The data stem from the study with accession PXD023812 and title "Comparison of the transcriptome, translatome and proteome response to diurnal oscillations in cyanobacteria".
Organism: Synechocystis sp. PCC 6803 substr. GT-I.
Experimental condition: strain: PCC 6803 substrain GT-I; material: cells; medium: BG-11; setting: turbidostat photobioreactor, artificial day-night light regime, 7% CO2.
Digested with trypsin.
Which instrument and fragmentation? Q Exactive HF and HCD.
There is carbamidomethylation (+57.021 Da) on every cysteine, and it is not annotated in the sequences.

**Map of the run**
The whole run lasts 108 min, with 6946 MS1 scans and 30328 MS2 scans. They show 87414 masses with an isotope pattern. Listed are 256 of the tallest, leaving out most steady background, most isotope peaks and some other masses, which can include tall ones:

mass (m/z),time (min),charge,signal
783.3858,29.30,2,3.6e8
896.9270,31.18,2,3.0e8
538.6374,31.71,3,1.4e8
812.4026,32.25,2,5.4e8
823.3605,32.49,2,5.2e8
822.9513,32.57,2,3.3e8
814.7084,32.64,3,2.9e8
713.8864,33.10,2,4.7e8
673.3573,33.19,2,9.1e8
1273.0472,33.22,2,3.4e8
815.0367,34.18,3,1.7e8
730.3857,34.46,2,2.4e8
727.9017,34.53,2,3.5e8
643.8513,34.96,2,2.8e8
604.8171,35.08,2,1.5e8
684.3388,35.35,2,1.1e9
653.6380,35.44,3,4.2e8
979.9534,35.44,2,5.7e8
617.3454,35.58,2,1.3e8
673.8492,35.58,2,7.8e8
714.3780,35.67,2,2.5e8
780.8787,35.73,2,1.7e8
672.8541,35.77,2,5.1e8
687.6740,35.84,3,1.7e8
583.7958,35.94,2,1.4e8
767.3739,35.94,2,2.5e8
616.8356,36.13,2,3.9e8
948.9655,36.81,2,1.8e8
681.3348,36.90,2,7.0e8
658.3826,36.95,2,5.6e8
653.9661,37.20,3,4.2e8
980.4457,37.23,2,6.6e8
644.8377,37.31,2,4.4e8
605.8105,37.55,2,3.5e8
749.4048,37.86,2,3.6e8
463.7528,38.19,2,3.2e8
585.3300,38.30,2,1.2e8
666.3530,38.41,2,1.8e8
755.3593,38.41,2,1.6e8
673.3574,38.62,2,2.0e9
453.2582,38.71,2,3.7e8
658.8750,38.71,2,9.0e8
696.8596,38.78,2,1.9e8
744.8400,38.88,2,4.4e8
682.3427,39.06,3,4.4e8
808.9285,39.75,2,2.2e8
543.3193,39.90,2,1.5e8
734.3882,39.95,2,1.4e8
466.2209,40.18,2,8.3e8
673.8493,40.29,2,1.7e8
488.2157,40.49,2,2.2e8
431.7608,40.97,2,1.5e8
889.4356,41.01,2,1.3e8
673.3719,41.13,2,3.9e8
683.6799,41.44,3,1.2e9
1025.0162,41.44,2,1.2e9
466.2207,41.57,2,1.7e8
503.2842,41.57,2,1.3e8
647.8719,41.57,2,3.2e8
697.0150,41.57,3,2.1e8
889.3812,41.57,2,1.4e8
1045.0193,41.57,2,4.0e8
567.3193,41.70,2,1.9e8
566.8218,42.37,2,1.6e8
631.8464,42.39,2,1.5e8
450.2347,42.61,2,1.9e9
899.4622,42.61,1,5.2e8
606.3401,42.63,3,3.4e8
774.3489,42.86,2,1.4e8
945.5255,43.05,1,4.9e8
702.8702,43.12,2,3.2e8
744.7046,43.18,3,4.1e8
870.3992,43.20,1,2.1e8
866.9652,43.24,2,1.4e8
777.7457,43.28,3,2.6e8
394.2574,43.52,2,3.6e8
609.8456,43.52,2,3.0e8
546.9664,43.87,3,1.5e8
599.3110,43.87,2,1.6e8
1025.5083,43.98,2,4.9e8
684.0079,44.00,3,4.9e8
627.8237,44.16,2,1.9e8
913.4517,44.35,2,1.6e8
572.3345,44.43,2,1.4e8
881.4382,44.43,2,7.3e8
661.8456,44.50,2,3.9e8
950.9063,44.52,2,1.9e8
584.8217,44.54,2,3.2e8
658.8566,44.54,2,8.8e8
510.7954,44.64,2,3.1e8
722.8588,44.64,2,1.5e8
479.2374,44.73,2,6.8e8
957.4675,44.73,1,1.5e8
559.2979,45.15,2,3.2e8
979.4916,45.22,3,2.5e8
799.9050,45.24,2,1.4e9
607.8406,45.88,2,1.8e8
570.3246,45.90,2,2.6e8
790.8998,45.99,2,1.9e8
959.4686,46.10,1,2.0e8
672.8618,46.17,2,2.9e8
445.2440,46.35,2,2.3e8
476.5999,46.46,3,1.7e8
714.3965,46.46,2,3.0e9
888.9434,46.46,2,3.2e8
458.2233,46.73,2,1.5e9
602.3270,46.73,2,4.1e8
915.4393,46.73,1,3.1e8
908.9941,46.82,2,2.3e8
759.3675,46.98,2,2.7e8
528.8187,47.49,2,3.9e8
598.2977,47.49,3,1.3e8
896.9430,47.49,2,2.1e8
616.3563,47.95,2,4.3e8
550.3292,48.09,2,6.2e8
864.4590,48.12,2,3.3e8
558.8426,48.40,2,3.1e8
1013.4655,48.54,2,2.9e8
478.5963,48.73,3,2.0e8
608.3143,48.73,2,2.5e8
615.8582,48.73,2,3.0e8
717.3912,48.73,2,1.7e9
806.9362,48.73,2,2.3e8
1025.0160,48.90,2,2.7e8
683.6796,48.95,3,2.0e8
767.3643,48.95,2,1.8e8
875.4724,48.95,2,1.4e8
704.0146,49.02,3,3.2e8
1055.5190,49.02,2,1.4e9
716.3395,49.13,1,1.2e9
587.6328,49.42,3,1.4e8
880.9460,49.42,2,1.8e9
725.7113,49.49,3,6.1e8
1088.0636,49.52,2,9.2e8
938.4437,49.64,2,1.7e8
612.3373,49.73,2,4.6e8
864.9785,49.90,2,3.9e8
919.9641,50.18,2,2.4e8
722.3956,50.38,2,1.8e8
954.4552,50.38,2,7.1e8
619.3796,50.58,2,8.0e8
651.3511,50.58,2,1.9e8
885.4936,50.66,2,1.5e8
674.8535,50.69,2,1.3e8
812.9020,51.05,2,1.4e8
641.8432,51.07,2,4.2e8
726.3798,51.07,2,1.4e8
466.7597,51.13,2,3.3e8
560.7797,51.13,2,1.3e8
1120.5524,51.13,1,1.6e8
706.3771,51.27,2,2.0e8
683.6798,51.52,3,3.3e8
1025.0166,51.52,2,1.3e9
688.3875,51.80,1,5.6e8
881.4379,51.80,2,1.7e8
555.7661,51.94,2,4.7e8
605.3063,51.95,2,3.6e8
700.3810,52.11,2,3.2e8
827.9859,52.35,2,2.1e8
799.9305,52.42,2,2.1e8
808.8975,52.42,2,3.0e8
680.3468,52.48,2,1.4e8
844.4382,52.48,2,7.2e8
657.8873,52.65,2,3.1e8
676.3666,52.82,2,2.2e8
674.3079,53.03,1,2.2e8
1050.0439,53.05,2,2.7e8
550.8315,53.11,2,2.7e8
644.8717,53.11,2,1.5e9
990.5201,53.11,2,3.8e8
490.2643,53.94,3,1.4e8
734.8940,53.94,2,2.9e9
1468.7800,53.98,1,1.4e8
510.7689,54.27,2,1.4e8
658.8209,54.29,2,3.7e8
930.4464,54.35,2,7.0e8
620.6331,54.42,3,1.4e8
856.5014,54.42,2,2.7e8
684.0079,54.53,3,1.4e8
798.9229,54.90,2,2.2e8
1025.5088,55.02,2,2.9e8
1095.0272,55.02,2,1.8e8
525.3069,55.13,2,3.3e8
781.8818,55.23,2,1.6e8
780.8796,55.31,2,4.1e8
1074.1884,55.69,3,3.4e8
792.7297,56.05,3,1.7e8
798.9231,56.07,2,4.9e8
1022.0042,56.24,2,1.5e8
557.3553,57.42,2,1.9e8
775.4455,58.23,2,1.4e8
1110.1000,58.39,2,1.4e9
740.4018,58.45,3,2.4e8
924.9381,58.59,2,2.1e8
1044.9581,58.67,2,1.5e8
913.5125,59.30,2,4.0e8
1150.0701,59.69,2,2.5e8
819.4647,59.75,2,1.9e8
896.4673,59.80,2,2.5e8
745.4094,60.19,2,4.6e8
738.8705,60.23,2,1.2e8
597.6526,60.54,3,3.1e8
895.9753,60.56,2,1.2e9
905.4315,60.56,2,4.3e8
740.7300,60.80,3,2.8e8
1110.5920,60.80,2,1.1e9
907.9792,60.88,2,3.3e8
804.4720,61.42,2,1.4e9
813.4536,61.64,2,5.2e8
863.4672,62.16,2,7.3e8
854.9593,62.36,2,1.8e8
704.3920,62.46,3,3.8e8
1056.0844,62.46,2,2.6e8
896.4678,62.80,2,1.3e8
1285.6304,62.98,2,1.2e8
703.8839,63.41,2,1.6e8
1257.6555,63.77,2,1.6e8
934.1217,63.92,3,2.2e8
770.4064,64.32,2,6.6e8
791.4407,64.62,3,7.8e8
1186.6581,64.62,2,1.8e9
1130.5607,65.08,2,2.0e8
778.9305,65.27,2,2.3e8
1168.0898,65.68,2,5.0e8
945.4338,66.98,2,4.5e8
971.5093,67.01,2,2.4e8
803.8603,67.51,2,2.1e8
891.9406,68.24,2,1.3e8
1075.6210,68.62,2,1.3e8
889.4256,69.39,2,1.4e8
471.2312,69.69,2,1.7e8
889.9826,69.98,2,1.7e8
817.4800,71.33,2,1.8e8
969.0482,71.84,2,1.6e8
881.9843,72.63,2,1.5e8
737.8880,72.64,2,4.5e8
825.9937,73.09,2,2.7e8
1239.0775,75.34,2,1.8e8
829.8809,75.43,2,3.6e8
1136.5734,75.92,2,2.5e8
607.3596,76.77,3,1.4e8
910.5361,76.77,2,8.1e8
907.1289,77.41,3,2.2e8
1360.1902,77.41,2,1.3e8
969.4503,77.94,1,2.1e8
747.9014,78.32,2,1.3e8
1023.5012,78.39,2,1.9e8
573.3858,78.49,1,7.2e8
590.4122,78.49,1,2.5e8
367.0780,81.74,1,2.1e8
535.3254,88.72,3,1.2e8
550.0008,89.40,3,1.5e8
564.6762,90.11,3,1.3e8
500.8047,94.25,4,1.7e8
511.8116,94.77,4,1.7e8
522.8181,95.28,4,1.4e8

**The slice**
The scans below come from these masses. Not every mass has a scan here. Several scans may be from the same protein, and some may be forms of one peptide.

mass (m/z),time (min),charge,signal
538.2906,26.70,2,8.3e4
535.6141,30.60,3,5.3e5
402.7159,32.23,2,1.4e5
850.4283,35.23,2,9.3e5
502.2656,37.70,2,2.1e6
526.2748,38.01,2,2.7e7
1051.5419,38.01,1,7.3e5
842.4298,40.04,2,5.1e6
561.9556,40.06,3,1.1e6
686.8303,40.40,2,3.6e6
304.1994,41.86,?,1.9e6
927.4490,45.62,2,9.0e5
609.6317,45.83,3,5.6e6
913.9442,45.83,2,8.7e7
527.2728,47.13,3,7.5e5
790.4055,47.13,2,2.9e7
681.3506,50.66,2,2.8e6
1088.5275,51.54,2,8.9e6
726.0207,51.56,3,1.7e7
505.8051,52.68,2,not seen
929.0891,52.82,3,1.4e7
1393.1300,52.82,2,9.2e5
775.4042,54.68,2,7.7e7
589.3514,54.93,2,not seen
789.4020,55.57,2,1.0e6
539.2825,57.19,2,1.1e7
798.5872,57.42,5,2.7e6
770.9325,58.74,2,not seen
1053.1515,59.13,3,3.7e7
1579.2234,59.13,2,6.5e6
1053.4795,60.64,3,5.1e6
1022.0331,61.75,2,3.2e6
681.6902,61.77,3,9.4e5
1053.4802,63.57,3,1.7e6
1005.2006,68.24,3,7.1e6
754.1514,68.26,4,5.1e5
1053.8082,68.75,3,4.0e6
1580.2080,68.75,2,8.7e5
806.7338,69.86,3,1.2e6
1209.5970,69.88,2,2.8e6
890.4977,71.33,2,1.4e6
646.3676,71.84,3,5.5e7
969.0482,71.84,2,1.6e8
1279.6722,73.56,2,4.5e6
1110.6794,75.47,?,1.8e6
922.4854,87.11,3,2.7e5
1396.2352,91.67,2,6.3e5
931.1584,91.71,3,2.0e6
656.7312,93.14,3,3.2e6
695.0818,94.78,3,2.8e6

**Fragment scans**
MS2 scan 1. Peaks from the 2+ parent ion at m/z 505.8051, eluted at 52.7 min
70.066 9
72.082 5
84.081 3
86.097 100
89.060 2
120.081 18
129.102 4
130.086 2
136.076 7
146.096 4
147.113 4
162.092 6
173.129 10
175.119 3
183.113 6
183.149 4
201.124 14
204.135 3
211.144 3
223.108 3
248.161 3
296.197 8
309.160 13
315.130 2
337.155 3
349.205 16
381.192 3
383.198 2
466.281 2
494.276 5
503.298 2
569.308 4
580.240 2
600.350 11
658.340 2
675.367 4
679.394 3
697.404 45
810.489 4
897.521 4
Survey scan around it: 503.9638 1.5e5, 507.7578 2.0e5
Best candidate: ISLPPWIGK (firm)
Ion assignments:
70.066,imm. P
84.081,imm. K-17
86.097,imm. L/I
129.102,y1-18
130.086,y1-17
147.113,y1
173.129,a2
183.113,b2-18
183.149,internal LP-28
201.124,b2
204.135,y2
211.144,internal LP
296.197,b3-18
349.205,y6^2
381.192,internal PPW
494.276,internal LPPW
503.298,y4
600.350,y5
697.404,y6
810.489,y7
897.521,y8

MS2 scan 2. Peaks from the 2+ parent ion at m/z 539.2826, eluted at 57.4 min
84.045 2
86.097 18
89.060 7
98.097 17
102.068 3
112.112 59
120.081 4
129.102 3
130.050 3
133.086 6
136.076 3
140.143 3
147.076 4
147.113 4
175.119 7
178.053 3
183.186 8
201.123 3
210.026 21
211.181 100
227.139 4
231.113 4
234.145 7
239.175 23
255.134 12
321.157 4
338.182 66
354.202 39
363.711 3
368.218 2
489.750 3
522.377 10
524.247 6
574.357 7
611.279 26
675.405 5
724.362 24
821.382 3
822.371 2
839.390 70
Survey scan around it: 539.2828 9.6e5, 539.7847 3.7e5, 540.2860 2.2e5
Best candidate: [Delta:H(2)C(2)]-VLDLSADYR (fair)
Ion assignments:
86.097,imm. L/I
98.097,a1
136.076,imm. Y
175.119,y1
201.123,internal LS
211.181,a2
239.175,b2
321.157,y2-17
338.182,y2
354.202,b3
524.247,y4
611.279,y5
724.362,y6
821.382,y7-18
839.390,y7

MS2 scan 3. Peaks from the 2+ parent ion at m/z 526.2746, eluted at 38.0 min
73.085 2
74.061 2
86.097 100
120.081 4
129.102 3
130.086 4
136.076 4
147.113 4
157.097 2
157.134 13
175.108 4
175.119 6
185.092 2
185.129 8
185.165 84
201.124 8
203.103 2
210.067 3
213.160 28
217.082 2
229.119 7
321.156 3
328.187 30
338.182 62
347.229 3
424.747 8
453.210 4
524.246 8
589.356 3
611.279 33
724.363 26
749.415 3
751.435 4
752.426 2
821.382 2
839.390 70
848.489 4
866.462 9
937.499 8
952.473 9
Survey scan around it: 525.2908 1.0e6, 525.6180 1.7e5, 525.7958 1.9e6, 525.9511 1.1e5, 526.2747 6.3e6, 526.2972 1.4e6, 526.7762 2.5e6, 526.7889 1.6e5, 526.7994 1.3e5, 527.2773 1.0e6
Best candidate: VLDLSADYR (firm)
Ion assignments:
86.097,imm. L/I
136.076,imm. Y
175.119,y1
185.165,a2
201.124,internal LS
213.160,b2
229.119,internal LD
321.156,y2-17
328.187,b3
338.182,y2
453.210,y3
524.246,y4
611.279,y5
724.363,y6
821.382,y7-18
839.390,y7
952.473,y8

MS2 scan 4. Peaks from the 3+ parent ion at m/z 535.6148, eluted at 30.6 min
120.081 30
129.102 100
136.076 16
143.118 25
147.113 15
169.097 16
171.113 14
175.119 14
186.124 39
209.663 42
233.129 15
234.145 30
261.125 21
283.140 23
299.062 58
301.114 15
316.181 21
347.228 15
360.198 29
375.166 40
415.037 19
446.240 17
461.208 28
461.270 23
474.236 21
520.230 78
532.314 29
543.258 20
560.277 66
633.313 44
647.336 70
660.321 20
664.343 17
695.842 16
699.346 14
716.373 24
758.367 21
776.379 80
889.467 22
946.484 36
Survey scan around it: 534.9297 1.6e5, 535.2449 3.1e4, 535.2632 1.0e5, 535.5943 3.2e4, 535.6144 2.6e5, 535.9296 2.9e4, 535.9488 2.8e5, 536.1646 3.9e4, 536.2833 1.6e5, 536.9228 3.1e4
Best candidate: GKPYNVGLEDANLSK (firm)
Ion assignments:
129.102,y1-18
136.076,imm. Y
143.118,internal GL-28
147.113,y1
169.097,b2-17
171.113,internal GL
186.124,b2
234.145,y2
301.114,internal DAN
347.228,y3
375.166,internal PYN
446.240,b4
461.270,y4
474.236,internal PYNV
532.314,y5
543.258,b5-17
560.277,b5
647.336,y6
699.346,b7-17
716.373,b7
758.367,y7-18
776.379,y7
889.467,y8
946.484,y9
Another precursor seems to contribute: IM[Oxidation]EAVPANQLCGQR [z=3] - y1 175.119, b2 261.125, y3 360.198, b4 461.208, y4 520.230, y5 633.313

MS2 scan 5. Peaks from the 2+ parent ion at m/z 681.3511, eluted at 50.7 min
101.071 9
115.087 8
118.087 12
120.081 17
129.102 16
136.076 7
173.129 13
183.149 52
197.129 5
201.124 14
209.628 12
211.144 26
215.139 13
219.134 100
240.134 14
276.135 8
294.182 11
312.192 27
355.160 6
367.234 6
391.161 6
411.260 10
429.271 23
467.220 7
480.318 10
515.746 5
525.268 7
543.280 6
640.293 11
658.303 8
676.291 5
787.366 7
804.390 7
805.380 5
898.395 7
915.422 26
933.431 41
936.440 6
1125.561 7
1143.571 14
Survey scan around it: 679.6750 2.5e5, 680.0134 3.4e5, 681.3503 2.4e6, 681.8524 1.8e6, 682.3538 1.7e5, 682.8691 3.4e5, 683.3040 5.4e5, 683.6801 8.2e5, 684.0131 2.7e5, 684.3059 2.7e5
Best candidate: EKDGIDFQPITV (firm)
Ion assignments:
101.071,imm. Q
118.087,y1
120.081,imm. F
183.149,internal PI-28
197.129,internal IT-18
201.124,y2-18
211.144,internal PI
215.139,internal IT
219.134,y2
240.134,b2-18
276.135,internal FQ
294.182,internal PIT-18
312.192,internal PIT
355.160,b3-18
391.161,internal DFQ
411.260,y4-18
429.271,y4
467.220,b8^2
515.746,b9^2
525.268,b5-18
543.280,b5
640.293,b6-18
658.303,b6
787.366,b7-18
805.380,b7
915.422,b8-18
933.431,b8
1125.561,b10-18
1143.571,b10

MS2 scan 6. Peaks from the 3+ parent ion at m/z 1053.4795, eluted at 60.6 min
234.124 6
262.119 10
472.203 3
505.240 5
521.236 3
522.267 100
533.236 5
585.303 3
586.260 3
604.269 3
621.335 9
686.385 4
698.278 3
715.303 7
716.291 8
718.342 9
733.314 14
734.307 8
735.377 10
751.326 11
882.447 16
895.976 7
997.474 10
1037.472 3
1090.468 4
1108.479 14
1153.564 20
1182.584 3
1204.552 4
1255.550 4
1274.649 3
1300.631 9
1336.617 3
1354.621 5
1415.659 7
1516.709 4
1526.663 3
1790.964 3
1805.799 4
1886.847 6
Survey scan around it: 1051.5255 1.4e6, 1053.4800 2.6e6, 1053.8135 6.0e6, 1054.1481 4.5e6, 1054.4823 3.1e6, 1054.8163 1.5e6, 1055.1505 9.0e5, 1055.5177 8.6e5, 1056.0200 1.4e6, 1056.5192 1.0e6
Best candidate: NFTGTTEPGFTSIN[Deamidated]SSTDFVGDFNVPSYR (fair)
Ion assignments:
234.124,a2
262.119,b2
505.240,y4-17
521.236,b5
522.267,y4
604.269,b6-18
621.335,y5
733.314,b7-18
735.377,y6
751.326,b7
882.447,y7
997.474,y8
1037.472,y9-17
1153.564,y10
1204.552,y22^2
1300.631,y11
1336.617,b13-17
1415.659,y12
1516.709,y13
1805.799,y16

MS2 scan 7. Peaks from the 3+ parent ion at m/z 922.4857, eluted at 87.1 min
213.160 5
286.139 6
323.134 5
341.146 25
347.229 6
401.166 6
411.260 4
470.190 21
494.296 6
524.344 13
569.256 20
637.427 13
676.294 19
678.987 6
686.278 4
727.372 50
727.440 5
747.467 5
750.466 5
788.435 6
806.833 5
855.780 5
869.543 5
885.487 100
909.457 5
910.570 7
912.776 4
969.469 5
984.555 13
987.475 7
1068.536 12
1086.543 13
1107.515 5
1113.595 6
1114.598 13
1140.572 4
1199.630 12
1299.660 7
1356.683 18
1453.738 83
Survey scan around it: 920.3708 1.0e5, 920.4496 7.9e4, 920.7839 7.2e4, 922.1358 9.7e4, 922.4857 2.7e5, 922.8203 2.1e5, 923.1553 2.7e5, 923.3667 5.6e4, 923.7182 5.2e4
Best candidate: DGIDFQPITVLLPGGEEVPFFFTVK (firm)
Ion assignments:
213.160,internal VL
286.139,b3
341.146,internal PGGE
347.229,y3
401.166,b4
411.260,internal PITV
470.190,internal PGGEE
494.296,y4
524.344,internal PITVL
569.256,internal PGGEEV
637.427,internal PITVLL
676.294,b6
727.372,y13^2
788.435,y6
885.487,y7
969.469,b9-18
984.555,y8
987.475,b9
1068.536,b10-18
1086.543,b10
1113.595,y9
1199.630,b11
1299.660,y11
1356.683,y12
1453.738,y13

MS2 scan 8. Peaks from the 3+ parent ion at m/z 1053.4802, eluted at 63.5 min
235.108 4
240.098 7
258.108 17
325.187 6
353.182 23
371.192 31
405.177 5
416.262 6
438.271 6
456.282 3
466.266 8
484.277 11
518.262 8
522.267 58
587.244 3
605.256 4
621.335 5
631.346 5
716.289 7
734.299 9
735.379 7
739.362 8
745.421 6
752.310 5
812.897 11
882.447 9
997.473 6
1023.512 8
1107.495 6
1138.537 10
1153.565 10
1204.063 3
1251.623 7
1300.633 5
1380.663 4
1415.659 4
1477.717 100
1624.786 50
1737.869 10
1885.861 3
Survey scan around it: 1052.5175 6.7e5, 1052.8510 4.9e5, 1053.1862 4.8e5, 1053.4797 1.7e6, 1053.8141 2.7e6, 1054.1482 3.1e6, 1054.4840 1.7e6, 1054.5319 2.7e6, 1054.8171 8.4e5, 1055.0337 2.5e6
Best candidate: N[Deamidated]FTGTTEPGFTSINSSTDFVGDFNVPSYR (fair)
Ion assignments:
235.108,a2
522.267,y4
605.256,b6-18
621.335,y5
734.299,b7-18
735.379,y6
752.310,b7
882.447,y7
997.473,y8
1153.565,y10
1204.063,y22^2
1300.633,y11
1415.659,y12

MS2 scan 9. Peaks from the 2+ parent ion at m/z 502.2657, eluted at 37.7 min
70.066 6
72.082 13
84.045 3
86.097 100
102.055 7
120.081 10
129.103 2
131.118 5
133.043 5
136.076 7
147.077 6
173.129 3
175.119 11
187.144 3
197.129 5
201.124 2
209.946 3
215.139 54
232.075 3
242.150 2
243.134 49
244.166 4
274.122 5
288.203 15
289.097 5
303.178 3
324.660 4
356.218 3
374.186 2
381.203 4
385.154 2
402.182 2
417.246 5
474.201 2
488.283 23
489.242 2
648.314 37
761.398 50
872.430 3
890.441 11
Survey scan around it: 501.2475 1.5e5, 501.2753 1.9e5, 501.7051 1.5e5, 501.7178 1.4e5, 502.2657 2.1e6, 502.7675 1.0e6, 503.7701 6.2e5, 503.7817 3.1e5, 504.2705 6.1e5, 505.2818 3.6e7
Best candidate: LELCAEIR (firm)
Ion assignments:
84.045,imm. E-18
86.097,imm. L/I
102.055,imm. E
133.043,imm. C(cam)
175.119,y1
215.139,a2
232.075,internal CA
243.134,b2
274.122,internal LC
288.203,y2
324.660,y5^2
356.218,b3
381.203,y6^2
417.246,y3
474.201,internal ELCA
488.283,y4
648.314,y5
761.398,y6
872.430,y7-18
890.441,y7

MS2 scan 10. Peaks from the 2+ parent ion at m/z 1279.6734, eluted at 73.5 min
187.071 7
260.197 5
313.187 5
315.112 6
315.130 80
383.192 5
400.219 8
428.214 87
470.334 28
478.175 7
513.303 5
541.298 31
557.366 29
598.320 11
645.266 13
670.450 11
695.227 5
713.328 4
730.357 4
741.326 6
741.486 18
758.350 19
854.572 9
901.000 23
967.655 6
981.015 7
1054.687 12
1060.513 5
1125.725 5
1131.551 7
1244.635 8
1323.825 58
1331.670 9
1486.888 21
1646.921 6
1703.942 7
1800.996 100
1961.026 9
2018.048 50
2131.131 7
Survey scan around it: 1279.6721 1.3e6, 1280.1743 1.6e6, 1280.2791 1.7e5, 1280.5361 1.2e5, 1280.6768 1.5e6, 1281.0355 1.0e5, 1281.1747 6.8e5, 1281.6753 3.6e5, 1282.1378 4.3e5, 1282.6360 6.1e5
Best candidate: DAQLIGCPGCYPTASLLALSPLLK (firm)
Ion assignments:
187.071,b2
260.197,y2
313.187,internal AQL
315.112,internal GCP
315.130,b3
400.219,a4
428.214,b4
470.334,y4
478.175,internal PGCY
513.303,a5
541.298,b5
557.366,y5
598.320,b6
670.450,y6
730.357,a7
741.326,b7-17
741.486,y7
758.350,b7
854.572,y8
901.000,y17^2
967.655,y9
981.015,y18^2
1054.687,y10
1125.725,y11
1323.825,y13
1486.888,y14
1646.921,y15
1703.942,y16
1800.996,y17
1961.026,y18
2018.048,y19
2131.131,y20

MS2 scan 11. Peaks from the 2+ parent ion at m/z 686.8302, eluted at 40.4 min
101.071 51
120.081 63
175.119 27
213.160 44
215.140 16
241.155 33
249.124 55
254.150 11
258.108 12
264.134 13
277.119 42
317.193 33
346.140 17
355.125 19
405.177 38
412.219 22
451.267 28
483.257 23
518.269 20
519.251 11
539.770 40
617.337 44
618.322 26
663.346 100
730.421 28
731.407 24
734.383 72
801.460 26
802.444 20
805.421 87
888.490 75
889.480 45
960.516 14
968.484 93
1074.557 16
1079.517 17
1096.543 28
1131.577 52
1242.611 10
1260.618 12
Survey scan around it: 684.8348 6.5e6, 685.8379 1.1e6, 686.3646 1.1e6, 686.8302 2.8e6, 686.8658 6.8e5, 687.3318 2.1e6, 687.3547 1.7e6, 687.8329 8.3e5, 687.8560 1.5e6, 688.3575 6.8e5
Best candidate: FEQYAAPDYLR (firm)
Ion assignments:
101.071,imm. Q
120.081,imm. F
175.119,y1
249.124,a2
258.108,internal EQ
277.119,b2
405.177,b3
451.267,y3
539.770,y9-18^2
663.346,y5
734.383,y6
805.421,y7
968.484,y8
1079.517,y9-17
1096.543,y9

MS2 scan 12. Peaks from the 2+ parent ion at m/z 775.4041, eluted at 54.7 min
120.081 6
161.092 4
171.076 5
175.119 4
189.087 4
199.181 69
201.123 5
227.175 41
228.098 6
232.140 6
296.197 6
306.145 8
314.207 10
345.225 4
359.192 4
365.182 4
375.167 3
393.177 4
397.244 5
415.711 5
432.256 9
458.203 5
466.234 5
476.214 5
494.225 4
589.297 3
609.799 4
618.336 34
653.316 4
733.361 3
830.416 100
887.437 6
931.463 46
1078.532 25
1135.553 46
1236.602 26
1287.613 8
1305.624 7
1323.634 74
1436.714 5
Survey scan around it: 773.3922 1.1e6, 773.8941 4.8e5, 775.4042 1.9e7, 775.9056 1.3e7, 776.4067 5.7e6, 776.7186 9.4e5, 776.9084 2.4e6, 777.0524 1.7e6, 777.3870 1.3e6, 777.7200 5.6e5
Best candidate: ILSTGFTPDWSLGR (firm)
Ion assignments:
120.081,imm. F
161.092,internal ST-28
171.076,internal ST-18
175.119,y1
189.087,internal ST
199.181,a2
201.123,internal LS
227.175,b2
232.140,y2
296.197,b3-18
306.145,internal TGF
314.207,b3
345.225,y3
359.192,internal LSTG
393.177,internal STGF
397.244,b4-18
415.711,y7^2
432.256,y4
466.234,y8^2
609.799,y11-18^2
618.336,y5
653.316,y12-18^2
733.361,y6
830.416,y7
931.463,y8
1078.532,y9
1135.553,y10
1236.602,y11
1305.624,y12-18
1323.634,y12
1436.714,y13

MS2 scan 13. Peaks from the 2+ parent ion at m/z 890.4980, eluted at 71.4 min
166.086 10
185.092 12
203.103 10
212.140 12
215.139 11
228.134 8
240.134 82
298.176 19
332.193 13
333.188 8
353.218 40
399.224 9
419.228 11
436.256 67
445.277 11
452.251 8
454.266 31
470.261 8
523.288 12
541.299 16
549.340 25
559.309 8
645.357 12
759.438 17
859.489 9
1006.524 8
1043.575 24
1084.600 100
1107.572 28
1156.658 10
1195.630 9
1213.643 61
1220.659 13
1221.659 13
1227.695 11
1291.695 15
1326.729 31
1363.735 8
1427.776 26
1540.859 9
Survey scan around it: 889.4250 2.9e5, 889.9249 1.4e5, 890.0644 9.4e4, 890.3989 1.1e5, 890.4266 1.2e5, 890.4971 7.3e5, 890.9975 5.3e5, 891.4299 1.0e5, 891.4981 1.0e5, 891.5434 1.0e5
Best candidate: [Delta:H(2)C(2)]-VNLTIEPIDLEAIASR (tentative)
Ion assignments:
212.140,a2
215.139,internal LT
228.134,internal NL
240.134,b2
333.188,y3
353.218,b3
436.256,b4-18
454.266,b4
549.340,b5-18
759.438,y7
1084.600,y10
1195.630,y11-18
1213.643,y11
1326.729,y12
1427.776,y13
1540.859,y14

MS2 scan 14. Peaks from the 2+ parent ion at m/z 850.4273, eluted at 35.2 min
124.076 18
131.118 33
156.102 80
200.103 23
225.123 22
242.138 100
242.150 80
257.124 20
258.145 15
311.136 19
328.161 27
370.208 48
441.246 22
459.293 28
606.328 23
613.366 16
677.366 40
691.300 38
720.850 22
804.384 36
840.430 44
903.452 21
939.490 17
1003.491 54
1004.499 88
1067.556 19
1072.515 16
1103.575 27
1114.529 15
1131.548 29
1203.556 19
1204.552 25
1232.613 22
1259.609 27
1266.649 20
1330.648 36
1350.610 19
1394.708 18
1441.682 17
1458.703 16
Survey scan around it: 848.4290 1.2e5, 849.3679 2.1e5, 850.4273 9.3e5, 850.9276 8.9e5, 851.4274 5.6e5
Best candidate: LQQAQQYYAM[Oxidation]ALQK (firm)
Ion assignments:
200.103,internal QA
225.123,b2-17
242.150,b2
257.124,internal QQ
258.145,y2-17
328.161,internal QQA
370.208,b3
441.246,b4
459.293,y4
606.328,y5
613.366,y6-64
677.366,y6
840.430,y7
939.490,y8-64
1003.491,y8
1067.556,y9-64
1114.529,y9-17
1131.548,y9
1259.609,y10
1266.649,y11-64
1330.648,y11
1394.708,y12-64
1441.682,y12-17
1458.703,y12
Another precursor seems to contribute: VSGPQEVTVIGDNETR [z=2] - y6 691.300, y7 804.384, y8 903.452, y9 1004.499, y10 1103.575, y11 1232.613

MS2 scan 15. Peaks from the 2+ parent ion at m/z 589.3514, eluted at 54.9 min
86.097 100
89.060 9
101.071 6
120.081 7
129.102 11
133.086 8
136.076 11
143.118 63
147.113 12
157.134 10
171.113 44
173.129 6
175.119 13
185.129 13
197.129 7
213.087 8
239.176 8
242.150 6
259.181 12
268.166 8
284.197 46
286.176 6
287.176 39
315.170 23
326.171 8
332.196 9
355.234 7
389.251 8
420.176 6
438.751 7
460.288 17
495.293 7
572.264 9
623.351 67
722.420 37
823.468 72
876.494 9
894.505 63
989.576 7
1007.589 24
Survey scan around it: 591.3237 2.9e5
Best candidate: GILATVYATLR (firm)
Ion assignments:
86.097,imm. L/I
136.076,imm. Y
143.118,a2
157.134,internal LA-28
171.113,b2
175.119,y1
185.129,internal LA
268.166,internal LAT-18
284.197,b3
286.176,internal LAT
355.234,b4
389.251,y3
438.751,y8-18^2
460.288,y4
495.293,y9-18^2
623.351,y5
722.420,y6
823.468,y7
876.494,y8-18
894.505,y8
989.576,y9-18
1007.589,y9

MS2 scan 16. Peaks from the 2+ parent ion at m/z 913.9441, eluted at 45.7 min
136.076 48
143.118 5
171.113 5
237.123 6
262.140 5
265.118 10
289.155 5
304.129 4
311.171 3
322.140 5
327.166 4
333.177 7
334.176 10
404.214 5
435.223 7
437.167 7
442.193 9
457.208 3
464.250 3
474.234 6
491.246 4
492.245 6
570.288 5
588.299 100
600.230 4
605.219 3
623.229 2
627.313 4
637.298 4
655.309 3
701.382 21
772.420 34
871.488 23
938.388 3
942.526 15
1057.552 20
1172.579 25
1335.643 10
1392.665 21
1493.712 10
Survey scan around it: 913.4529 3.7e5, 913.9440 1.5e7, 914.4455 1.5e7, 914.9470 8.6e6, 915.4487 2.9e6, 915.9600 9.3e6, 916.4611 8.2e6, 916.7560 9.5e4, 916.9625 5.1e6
Best candidate: GLYTGYDN[Deamidated]AVALPSAADK (firm)
Ion assignments:
136.076,imm. Y
143.118,a2
171.113,b2
237.123,internal YT-28
262.140,y2
265.118,internal YT
304.129,internal YTG-18
322.140,internal YTG
327.166,internal PSAA
333.177,y3
334.176,b3
404.214,y4
435.223,b4
437.167,internal TGYD
442.193,internal PSAAD
464.250,a5
474.234,b5-18
491.246,y5
492.245,b5
570.288,y6-18
588.299,y6
627.313,a6
637.298,b6-18
655.309,b6
701.382,y7
772.420,y8
871.488,y9
938.388,b9-18
942.526,y10
1057.552,y11
1172.579,y12
1335.643,y13
1392.665,y14
1493.712,y15

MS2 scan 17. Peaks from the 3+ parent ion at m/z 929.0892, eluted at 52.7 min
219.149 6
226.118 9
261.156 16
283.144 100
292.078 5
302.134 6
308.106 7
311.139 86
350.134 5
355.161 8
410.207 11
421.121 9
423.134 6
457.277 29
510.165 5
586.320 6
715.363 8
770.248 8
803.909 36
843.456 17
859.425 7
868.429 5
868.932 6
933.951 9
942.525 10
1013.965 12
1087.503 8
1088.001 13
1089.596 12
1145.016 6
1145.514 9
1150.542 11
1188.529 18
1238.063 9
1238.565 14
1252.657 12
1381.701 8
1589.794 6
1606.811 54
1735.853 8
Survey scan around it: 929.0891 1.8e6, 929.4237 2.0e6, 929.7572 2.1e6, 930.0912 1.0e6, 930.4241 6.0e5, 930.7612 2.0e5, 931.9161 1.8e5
Best candidate: YFVSDFCMEPQEYFVKEEPVNK (firm)
Ion assignments:
226.118,internal PQ
261.156,y2
283.144,a2
292.078,internal CM
302.134,internal VSD
308.106,internal FC
311.139,b2
350.134,internal SDF
355.161,internal EPQ
410.207,b3
421.121,internal CME
423.134,internal DFC
457.277,y4
510.165,internal SDFC
586.320,y5
715.363,y6
803.909,y13^2
843.456,y7
859.425,y14-18^2
868.429,y14^2
868.932,y14^2 iso1
933.951,y15^2
942.525,y8
1013.965,y16^2
1087.503,y17^2
1088.001,y17^2 iso1
1089.596,y9
1145.016,y18^2
1145.514,y18^2 iso1
1188.529,y19^2
1238.063,y20^2
1238.565,y20^2 iso1
1252.657,y10
1381.701,y11
1589.794,y13-17
1606.811,y13
1735.853,y14

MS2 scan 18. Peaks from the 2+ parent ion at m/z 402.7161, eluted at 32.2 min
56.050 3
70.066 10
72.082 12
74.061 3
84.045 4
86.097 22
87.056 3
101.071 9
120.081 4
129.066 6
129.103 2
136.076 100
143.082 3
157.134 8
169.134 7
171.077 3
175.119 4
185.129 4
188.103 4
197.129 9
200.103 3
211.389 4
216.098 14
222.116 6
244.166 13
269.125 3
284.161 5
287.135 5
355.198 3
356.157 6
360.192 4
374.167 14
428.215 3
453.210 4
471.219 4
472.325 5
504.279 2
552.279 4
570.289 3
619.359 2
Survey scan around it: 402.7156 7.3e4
Best candidate: unknown

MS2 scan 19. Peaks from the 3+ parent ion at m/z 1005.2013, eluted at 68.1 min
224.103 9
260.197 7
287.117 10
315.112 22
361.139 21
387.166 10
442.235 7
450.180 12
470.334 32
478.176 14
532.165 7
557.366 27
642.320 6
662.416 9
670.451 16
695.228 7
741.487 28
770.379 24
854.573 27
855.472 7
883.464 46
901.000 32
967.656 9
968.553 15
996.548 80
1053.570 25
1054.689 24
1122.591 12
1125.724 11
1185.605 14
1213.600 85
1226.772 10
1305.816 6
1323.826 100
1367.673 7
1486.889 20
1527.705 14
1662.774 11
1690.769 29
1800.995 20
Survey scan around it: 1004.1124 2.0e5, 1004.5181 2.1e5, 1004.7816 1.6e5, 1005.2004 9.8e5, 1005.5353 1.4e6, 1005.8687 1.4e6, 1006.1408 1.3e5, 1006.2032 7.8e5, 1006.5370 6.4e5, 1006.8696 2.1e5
Compared with scan 10, this peptide measures about 455.25 Da heavier. Recurring here: that scan's y8, y9, y10, y11, y13, y14, y17 and y17^2. Moved by the same mass: scan 10's b2 to 642.320 (b6 here), b3 to 770.379 (b7 here), b4 to 883.464 (b8 here), b5 to 996.548 (b9 here), b6 to 1053.570 (b10 here).
Best candidate: DAIRDAQLIGCPGCYPTASLLALSPLLK (firm)
Ion assignments:
260.197,y2
315.112,internal GCP
442.235,b8^2
470.334,y4
478.176,internal PGCY
557.366,y5
642.320,b6
662.416,y13^2
670.451,y6
741.487,y7
770.379,b7
854.573,y8
855.472,a8
883.464,b8
901.000,y17^2
967.656,y9
968.553,a9
996.548,b9
1053.570,b10
1054.689,y10
1125.724,y11
1185.605,a11
1213.600,b11
1226.772,y12
1305.816,y13-18
1323.826,y13
1367.673,b13
1486.889,y14
1527.705,b14
1662.774,a15
1690.769,b15
1800.995,y17

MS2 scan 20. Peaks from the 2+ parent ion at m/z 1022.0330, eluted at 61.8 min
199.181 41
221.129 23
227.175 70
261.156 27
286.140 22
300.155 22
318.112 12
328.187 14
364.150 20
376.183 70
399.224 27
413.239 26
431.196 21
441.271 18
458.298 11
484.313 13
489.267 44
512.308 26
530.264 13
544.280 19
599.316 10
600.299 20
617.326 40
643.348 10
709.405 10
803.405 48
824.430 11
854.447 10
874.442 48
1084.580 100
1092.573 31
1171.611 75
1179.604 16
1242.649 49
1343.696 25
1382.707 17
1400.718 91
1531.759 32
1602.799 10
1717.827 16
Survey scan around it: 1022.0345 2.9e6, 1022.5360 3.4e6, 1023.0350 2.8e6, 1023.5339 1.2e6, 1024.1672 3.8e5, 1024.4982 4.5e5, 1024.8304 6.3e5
Best candidate: LLVDAMGTASPIAWQLN[Deamidated]GGK (firm)
Ion assignments:
199.181,a2
227.175,b2
261.156,y3
286.140,internal VDA
318.112,internal DAM
328.187,internal LVD
376.183,y4
399.224,internal LVDA
441.271,b4
484.313,a5
489.267,y5
512.308,b5
600.299,y6-17
617.326,y6
643.348,b6
709.405,internal PIAWQL
803.405,y7
854.447,b9-18
874.442,y8
1084.580,y10
1171.611,y11
1242.649,y12
1343.696,y13
1382.707,y14-18
1400.718,y14
1531.759,y15
1602.799,y16
1717.827,y17

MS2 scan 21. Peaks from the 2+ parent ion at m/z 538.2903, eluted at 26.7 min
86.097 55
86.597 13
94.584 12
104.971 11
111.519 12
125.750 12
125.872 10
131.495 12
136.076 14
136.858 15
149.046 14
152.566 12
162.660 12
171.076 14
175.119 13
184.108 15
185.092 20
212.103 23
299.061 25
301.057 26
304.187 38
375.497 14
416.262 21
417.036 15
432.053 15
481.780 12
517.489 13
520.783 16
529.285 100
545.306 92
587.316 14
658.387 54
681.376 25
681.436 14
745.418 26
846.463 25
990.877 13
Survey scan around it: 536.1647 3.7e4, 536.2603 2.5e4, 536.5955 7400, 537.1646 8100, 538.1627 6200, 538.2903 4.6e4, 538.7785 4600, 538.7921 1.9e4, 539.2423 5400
Best candidate: QTTSLEQIR (firm)
Ion assignments:
86.097,imm. L/I
175.119,y1
212.103,b2-18
416.262,y3
529.285,prec-18^2
545.306,y4
658.387,y5
745.418,y6
846.463,y7

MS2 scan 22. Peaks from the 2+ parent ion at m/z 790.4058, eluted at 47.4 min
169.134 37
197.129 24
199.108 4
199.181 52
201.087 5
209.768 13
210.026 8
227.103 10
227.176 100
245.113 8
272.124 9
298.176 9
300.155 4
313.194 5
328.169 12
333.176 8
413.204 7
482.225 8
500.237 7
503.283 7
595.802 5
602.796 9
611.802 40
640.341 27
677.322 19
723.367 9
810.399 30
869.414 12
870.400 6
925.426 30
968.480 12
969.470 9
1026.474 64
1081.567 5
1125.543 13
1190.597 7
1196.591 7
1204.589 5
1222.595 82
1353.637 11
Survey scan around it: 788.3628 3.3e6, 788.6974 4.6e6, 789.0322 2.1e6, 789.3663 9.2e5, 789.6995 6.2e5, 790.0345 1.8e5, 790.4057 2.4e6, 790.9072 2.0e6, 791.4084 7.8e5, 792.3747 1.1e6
Best candidate: ILMPVTN[Deamidated]SGYGIGEK (firm)
Ion assignments:
169.134,internal PV-28
197.129,internal PV
199.181,a2
227.176,b2
298.176,internal PVT
300.155,internal IGE
328.169,internal MPV
333.176,y3
413.204,internal PVTN[Deamidated]
500.237,internal PVTN[Deamidated]S
503.283,y5
602.796,y12-18^2
611.802,y12^2
677.322,y13^2
723.367,y7
810.399,y8
925.426,y9
1026.474,y10
1125.543,y11
1204.589,y12-18
1222.595,y12
1353.637,y13

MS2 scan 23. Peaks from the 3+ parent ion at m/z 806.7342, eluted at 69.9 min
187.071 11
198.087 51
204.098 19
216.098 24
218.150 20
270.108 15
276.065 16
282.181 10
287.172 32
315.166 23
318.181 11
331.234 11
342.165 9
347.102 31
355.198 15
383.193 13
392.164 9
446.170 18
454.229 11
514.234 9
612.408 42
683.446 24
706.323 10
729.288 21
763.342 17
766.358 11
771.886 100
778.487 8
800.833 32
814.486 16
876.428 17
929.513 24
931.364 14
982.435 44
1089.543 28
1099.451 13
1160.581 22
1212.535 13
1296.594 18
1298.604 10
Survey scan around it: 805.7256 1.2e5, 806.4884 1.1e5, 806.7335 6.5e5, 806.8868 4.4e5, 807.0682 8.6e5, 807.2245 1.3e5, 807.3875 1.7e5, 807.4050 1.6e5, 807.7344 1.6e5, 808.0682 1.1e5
Best candidate: CDAVFLGLPN[Deamidated]GLACDMAPALLAK (good)
Ion assignments:
187.071,internal DA
218.150,y2
270.108,internal PN[Deamidated]G
276.065,b2
282.181,internal PAL
318.181,internal AVF
331.234,y3
347.102,b3
383.193,internal GLPN[Deamidated]
446.170,b4
454.229,internal PN[Deamidated]GLA
612.408,y6
683.446,y7
706.323,b6
763.342,b7
771.886,y15^2
814.486,y8
876.428,b8
929.513,y9
1089.543,y10
1160.581,y11

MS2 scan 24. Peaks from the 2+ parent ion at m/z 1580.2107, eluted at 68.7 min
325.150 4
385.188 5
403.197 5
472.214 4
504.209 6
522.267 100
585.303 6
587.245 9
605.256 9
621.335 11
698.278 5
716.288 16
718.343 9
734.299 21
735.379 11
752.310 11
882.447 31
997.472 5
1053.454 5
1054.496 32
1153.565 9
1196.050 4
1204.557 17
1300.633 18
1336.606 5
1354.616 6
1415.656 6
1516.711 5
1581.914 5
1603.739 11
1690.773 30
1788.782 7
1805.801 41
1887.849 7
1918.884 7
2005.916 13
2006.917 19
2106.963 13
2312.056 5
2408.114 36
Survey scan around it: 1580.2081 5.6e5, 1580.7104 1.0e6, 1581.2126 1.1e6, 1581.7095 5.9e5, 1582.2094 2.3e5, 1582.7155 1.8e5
Best candidate: N[Deamidated]FTGTTEPGFTSIN[Deamidated]SSTDFVGDFNVPSYR (good)
Ion assignments:
403.197,internal PGFT
504.209,b5-18
522.267,y4
605.256,b6-18
621.335,y5
734.299,b7-18
735.379,y6
752.310,b7
882.447,y7
997.472,y8
1053.454,b10
1054.496,y9
1153.565,y10
1196.050,y22-17^2
1204.557,y22^2
1300.633,y11
1336.606,b13-18
1354.616,b13
1415.656,y12
1516.711,y13
1603.739,y14
1690.773,y15
1788.782,y16-17
1805.801,y16
1918.884,y17
2005.916,y18
2006.917,y18 iso1
2106.963,y19
2408.114,y22

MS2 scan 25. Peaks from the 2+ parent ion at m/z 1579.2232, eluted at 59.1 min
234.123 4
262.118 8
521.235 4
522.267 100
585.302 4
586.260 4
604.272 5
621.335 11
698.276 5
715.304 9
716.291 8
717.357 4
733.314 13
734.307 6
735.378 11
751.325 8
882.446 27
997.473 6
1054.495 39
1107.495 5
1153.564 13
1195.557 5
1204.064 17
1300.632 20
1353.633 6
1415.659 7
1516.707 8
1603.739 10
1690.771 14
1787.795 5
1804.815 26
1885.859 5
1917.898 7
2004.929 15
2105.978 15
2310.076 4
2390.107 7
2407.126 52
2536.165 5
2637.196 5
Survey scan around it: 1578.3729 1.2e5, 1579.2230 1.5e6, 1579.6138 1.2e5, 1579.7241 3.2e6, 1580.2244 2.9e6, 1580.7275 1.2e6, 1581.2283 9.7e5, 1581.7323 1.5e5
Against scan 24, the neutral mass is about 1.98 Da lighter. Recurring here: scan 24's y8, y9, y10, y11, y12, y13, y14 and y15.
Best candidate: NFTGTTEPGFTSINSSTDFVGDFNVPSYR (firm)
Ion assignments:
234.123,a2
262.118,b2
521.235,b5
522.267,y4
604.272,b6-18
621.335,y5
733.314,b7-18
735.378,y6
751.325,b7
882.446,y7
997.473,y8
1054.495,y9
1153.564,y10
1195.557,y22-17^2
1204.064,y22^2
1300.632,y11
1353.633,b13
1415.659,y12
1516.707,y13
1603.739,y14
1690.771,y15
1787.795,y16-17
1804.815,y16
1917.898,y17
2004.929,y18
2105.978,y19
2310.076,y21
2390.107,y22-17
2407.126,y22
2536.165,y23
2637.196,y24

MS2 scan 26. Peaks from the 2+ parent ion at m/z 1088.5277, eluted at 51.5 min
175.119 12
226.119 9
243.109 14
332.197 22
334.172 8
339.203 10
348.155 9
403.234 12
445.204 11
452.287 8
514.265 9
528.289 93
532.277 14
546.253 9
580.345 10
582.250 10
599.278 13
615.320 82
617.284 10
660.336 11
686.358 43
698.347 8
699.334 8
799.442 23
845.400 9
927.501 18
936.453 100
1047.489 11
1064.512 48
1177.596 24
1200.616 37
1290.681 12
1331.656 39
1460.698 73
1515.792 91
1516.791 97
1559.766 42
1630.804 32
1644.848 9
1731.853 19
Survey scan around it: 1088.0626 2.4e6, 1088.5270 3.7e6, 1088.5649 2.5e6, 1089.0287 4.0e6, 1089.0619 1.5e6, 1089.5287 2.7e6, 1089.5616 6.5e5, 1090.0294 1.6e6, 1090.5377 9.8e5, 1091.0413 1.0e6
Best candidate: TTNQTAVEMICQLASPQQR (firm)
Ion assignments:
175.119,y1
226.119,internal PQ
243.109,internal NQ
445.204,b4
528.289,y4
546.253,b5
599.278,b6-18
615.320,y5
617.284,b6
686.358,y6
698.347,b7-18
699.334,b7-17
799.442,y7
845.400,b8
927.501,y8
1200.616,y10
1331.656,y11
1460.698,y12
1559.766,y13
1630.804,y14
1731.853,y15

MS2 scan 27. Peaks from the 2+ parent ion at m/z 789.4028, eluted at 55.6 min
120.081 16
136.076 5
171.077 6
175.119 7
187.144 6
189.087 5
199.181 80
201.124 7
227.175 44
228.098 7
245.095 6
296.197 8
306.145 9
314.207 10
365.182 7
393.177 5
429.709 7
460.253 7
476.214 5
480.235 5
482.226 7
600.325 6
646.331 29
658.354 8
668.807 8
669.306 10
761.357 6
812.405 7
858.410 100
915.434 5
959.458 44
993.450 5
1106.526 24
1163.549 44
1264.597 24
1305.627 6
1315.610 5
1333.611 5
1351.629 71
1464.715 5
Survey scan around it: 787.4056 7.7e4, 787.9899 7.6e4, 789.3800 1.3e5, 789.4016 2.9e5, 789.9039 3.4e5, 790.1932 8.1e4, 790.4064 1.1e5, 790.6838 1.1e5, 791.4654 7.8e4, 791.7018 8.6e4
Compared with scan 12, the neutral mass is about 28.00 Da heavier. The peaks in common include that scan's b2, b3 and y1. Shifted by that mass, divided by the ion's charge: that scan's y4 to 460.253, y5 to 646.331, y6 to 761.357, y7 to 858.410, y7^2 to 429.709.
Best candidate: ILSTGFTPDWS[Formyl]LGR (good)
Ion assignments:
120.081,imm. F
171.077,internal ST-18
175.119,y1
189.087,internal ST
199.181,a2
201.124,internal LS
227.175,b2
296.197,b3-18
306.145,internal TGF
314.207,b3
393.177,internal STGF
429.709,y7^2
460.253,y4
480.235,y8^2
646.331,y5
761.357,y6
858.410,y7
959.458,y8
1106.526,y9
1163.549,y10
1264.597,y11
1333.611,y12-18
1351.629,y12
1464.715,y13

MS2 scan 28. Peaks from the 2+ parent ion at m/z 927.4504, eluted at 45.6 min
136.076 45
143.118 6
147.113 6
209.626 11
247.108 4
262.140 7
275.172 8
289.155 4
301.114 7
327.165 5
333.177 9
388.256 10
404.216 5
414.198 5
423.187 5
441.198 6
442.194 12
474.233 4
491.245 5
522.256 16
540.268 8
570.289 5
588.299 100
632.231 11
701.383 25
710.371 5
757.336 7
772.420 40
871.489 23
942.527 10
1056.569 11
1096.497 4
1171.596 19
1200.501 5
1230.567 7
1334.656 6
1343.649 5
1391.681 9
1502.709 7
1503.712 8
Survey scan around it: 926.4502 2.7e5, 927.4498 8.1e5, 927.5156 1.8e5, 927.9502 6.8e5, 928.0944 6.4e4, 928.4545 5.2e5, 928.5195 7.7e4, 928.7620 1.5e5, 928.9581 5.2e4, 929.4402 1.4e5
Compared with scan 16, the neutral mass is about 27.01 Da heavier. Recurring here: that scan's y3, y4, y5, y6, y7, y8, y9 and y10.
Best candidate: GLYT[Formyl]GYDNAVALPSAADK (tentative); or [Formyl]-GLYTGYDNAVALPSAADK (speculative)
Too few site-determining ions to place the modification firmly.
Ion assignments, assuming the first:
136.076,imm. Y
143.118,a2
147.113,y1
262.140,y2
301.114,internal DNA
327.165,internal PSAA
333.177,y3
404.216,y4
442.194,internal PSAAD
491.245,y5
570.289,y6-18
588.299,y6
701.383,y7
772.420,y8
871.489,y9
942.527,y10
1056.569,y11
1171.596,y12
1334.656,y13
1391.681,y14
1502.709,y15-18
1503.712,b15-18

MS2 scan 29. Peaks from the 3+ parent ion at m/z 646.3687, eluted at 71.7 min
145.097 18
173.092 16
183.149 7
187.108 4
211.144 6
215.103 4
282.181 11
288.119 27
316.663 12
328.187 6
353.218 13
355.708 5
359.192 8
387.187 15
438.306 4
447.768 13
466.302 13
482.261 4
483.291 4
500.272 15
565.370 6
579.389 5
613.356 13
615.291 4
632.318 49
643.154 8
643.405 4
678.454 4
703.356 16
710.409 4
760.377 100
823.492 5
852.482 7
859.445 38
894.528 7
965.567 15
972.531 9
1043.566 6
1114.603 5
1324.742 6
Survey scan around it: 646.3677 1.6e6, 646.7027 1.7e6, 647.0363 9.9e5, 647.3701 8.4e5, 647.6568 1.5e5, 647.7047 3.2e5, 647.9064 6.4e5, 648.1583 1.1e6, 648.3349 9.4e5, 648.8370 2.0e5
Best candidate: TADVIIPLAALVGAPLCSR (firm)
Ion assignments:
145.097,a2
173.092,b2
183.149,internal IP-28
187.108,internal DV-28
211.144,internal IP
215.103,internal DV
282.181,internal PLA
288.119,b3
316.663,y5^2
328.187,internal DVI
353.218,internal PLAA
359.192,a4
387.187,b4
466.302,internal PLAAL
482.261,b5-18
500.272,b5
565.370,internal PLAALV
613.356,b6
615.291,y5-17
632.318,y5
703.356,y6
710.409,b7
760.377,y7
823.492,b8
859.445,y8
894.528,b9
965.567,b10
972.531,y9
1043.566,y10
1114.603,y11
1324.742,y13

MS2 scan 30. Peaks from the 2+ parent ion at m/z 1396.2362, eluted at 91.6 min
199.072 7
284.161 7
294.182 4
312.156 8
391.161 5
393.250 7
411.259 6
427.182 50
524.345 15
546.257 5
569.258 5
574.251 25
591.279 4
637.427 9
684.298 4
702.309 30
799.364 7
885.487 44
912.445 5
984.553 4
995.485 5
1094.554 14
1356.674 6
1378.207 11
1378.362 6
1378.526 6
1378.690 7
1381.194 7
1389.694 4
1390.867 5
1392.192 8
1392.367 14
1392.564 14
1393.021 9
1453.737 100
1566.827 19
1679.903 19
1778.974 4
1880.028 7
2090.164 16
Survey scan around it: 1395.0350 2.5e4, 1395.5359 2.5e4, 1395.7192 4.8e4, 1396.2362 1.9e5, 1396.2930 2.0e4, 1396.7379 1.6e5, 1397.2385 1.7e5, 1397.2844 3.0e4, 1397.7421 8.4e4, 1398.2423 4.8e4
Relative to scan 7, the neutral mass is about 26.02 Da heavier. Shared peaks include that scan's y7, y8, y12 and y13. Shifted by that mass: scan 7's b3 to 312.156, b4 to 427.182, b6 to 702.309.
Best candidate: [Delta:H(2)C(2)]-DGIDFQPITVLLPGGEEVPFFFTVK (good)
Ion assignments:
199.072,b2
284.161,a3
312.156,b3
391.161,internal DFQ
411.259,internal PITV
427.182,b4
524.345,internal PITVL
546.257,a5
569.258,internal PGGEEV
574.251,b5
637.427,internal PITVLL
684.298,b6-18
702.309,b6
799.364,b7
885.487,y7
912.445,b8
984.553,y8
995.485,b9-18
1094.554,b10-18
1356.674,y12
1453.737,y13
1566.827,y14
1679.903,y15
1778.974,y16
1880.028,y17
2090.164,y19

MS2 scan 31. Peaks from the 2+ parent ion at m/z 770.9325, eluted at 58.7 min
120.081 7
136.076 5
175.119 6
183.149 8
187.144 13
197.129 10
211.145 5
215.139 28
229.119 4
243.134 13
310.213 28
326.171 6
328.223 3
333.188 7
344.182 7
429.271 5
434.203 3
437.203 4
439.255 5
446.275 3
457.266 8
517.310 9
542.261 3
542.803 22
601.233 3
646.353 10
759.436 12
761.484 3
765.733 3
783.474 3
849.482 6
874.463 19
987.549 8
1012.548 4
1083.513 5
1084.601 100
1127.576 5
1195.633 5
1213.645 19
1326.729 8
Best candidate: LTIEPIDLEAIASR (firm)
Ion assignments:
175.119,y1
183.149,internal PI-28
187.144,a2
197.129,b2-18
211.145,internal PI
215.139,b2
229.119,internal ID
243.134,internal IE
310.213,b3-18
326.171,internal PID
328.223,b3
333.188,y3
344.182,internal TIE
429.271,a4
439.255,b4-18
446.275,y4
457.266,b4
517.310,y5
542.803,y10^2
646.353,y6
759.436,y7
874.463,y8
987.549,y9
1084.601,y10
1195.633,y11-18
1213.645,y11
1326.729,y12

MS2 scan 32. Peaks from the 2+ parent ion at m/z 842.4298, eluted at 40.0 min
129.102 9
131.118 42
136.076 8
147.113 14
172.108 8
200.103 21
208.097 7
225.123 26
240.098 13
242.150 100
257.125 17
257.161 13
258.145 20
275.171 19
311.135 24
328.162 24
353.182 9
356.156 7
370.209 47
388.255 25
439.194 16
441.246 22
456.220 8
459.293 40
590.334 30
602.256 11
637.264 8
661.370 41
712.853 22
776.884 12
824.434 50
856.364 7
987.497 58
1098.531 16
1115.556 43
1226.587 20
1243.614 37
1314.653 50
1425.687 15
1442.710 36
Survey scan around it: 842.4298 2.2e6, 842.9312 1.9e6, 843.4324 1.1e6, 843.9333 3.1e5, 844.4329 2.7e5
Relative to scan 14, this peptide measures about 15.99 Da lighter. The peaks in common include scan 14's b2, b3, b4 and y4. Shifted by that mass: scan 14's y5 to 590.334, y6 to 661.370, y7 to 824.434, y8 to 987.497, y9 to 1115.556.
Best candidate: LQQAQQYYAMALQK (firm)
Ion assignments:
129.102,y1-18
136.076,imm. Y
147.113,y1
172.108,internal QA-28
200.103,internal QA
225.123,b2-17
242.150,b2
257.125,internal QQ
257.161,y2-18
258.145,y2-17
275.171,y2
328.162,internal QQA
353.182,b3-17
370.209,b3
388.255,y3
441.246,b4
456.220,internal QQAQ
459.293,y4
590.334,y5
661.370,y6
824.434,y7
987.497,y8
1098.531,y9-17
1115.556,y9
1226.587,y10-17
1243.614,y10
1314.653,y11
1425.687,y12-17
1442.710,y12

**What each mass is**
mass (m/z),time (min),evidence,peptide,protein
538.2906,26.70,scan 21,QTTSLEQIR,psbO
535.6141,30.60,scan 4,GKPYNVGLEDANLSK,HrEpiB (P74729)
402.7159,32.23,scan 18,unassigned,-
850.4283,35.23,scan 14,LQQAQQYYAM[Oxidation]ALQK,Sll0314 protein (Q55648)
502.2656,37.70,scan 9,LELCAEIR,HrEpiB (P74729)
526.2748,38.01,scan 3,VLDLSADYR,argC
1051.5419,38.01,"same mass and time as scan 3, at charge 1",VLDLSADYR,argC
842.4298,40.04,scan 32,LQQAQQYYAMALQK,Sll0314 protein (Q55648)
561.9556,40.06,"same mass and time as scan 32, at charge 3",LQQAQQYYAMALQK,Sll0314 protein (Q55648)
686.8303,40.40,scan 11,FEQYAAPDYLR,Sll0314 protein (Q55648)
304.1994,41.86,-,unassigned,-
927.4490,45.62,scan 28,GLYT[Formyl]GYDNAVALPSAADK (site uncertain),psbO
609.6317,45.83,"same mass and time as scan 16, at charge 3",GLYTGYDN[Deamidated]AVALPSAADK,psbO
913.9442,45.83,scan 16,GLYTGYDN[Deamidated]AVALPSAADK,psbO
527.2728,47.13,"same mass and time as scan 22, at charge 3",ILMPVTN[Deamidated]SGYGIGEK,HrEpiB (P74729)
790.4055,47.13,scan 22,ILMPVTN[Deamidated]SGYGIGEK,HrEpiB (P74729)
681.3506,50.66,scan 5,EKDGIDFQPITV,psbO
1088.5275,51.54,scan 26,TTNQTAVEMICQLASPQQR,HrEpiB (P74729)
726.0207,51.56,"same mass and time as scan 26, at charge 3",TTNQTAVEMICQLASPQQR,HrEpiB (P74729)
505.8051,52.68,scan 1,ISLPPWIGK,Slr0698 protein (Q55960)
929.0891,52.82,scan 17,YFVSDFCMEPQEYFVKEEPVNK,psbO
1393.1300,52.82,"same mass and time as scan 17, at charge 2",YFVSDFCMEPQEYFVKEEPVNK,psbO
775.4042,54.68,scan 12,ILSTGFTPDWSLGR,HrEpiB (P74729)
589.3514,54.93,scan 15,GILATVYATLR,argC
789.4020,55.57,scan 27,ILSTGFTPDWS[Formyl]LGR,HrEpiB (P74729)
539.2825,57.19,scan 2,[Delta:H(2)C(2)]-VLDLSADYR (uncertain),"argC, if the peptide is right"
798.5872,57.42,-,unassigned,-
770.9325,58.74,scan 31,LTIEPIDLEAIASR,argC
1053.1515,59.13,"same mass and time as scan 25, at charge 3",NFTGTTEPGFTSINSSTDFVGDFNVPSYR,psbO
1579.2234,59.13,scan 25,NFTGTTEPGFTSINSSTDFVGDFNVPSYR,psbO
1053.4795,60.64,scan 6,NFTGTTEPGFTSIN[Deamidated]SSTDFVGDFNVPSYR (uncertain),"psbO, if the peptide is right"
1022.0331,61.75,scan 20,LLVDAMGTASPIAWQLN[Deamidated]GGK,Sll0147 protein (P74454)
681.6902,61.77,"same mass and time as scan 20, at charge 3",LLVDAMGTASPIAWQLN[Deamidated]GGK,Sll0147 protein (P74454)
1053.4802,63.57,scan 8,N[Deamidated]FTGTTEPGFTSINSSTDFVGDFNVPSYR (uncertain),"psbO, if the peptide is right"
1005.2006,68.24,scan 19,DAIRDAQLIGCPGCYPTASLLALSPLLK,argC
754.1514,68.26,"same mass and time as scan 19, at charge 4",DAIRDAQLIGCPGCYPTASLLALSPLLK,argC
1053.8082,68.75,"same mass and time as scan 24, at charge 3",N[Deamidated]FTGTTEPGFTSIN[Deamidated]SSTDFVGDFNVPSYR,psbO
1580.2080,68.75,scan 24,N[Deamidated]FTGTTEPGFTSIN[Deamidated]SSTDFVGDFNVPSYR,psbO
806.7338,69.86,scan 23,CDAVFLGLPN[Deamidated]GLACDMAPALLAK,argC
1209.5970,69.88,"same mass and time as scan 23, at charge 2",CDAVFLGLPN[Deamidated]GLACDMAPALLAK,argC
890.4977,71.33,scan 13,[Delta:H(2)C(2)]-VNLTIEPIDLEAIASR (only a guess),"argC, if the peptide is right"
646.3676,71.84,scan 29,TADVIIPLAALVGAPLCSR,HrEpiB (P74729)
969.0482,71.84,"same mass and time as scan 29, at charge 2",TADVIIPLAALVGAPLCSR,HrEpiB (P74729)
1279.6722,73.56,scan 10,DAQLIGCPGCYPTASLLALSPLLK,argC
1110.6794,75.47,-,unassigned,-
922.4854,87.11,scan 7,DGIDFQPITVLLPGGEEVPFFFTVK,psbO
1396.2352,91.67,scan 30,[Delta:H(2)C(2)]-DGIDFQPITVLLPGGEEVPFFFTVK,psbO
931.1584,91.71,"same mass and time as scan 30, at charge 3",[Delta:H(2)C(2)]-DGIDFQPITVLLPGGEEVPFFFTVK,psbO
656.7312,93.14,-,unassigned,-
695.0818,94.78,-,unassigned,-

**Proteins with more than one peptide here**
- Scans 3, 10, 15, 19, 23 and 31: 6 peptides of N-acetyl-gamma-glutamyl-phosphate reductase (argC, P54899). These scans cover residues 59-95, 99-107, 141-168 and 245-255 of its 351 residues. Scans 2 and 13 may belong here too.
- Scans 4, 9, 12, 22, 26, 27 and 29: 6 peptides of HrEpiB (sll0576, P74729). These scans cover residues 70-88, 95-128, 228-250 and 279-292 of its 312 residues.
- Scans 5, 7, 16, 17, 21, 24, 25, 28 and 30: 6 peptides of Photosystem II extrinsic protein O (psbO, P10549). These scans cover residues 67-88, 103-111, 126-181 and 192-209 of its 274 residues. Scans 6 and 8 may belong here too.
- Scans 11, 14 and 32: 2 peptides of Sll0314 protein (sll0314, Q55648). These scans cover residues 201-211 and 266-279 of its 314 residues.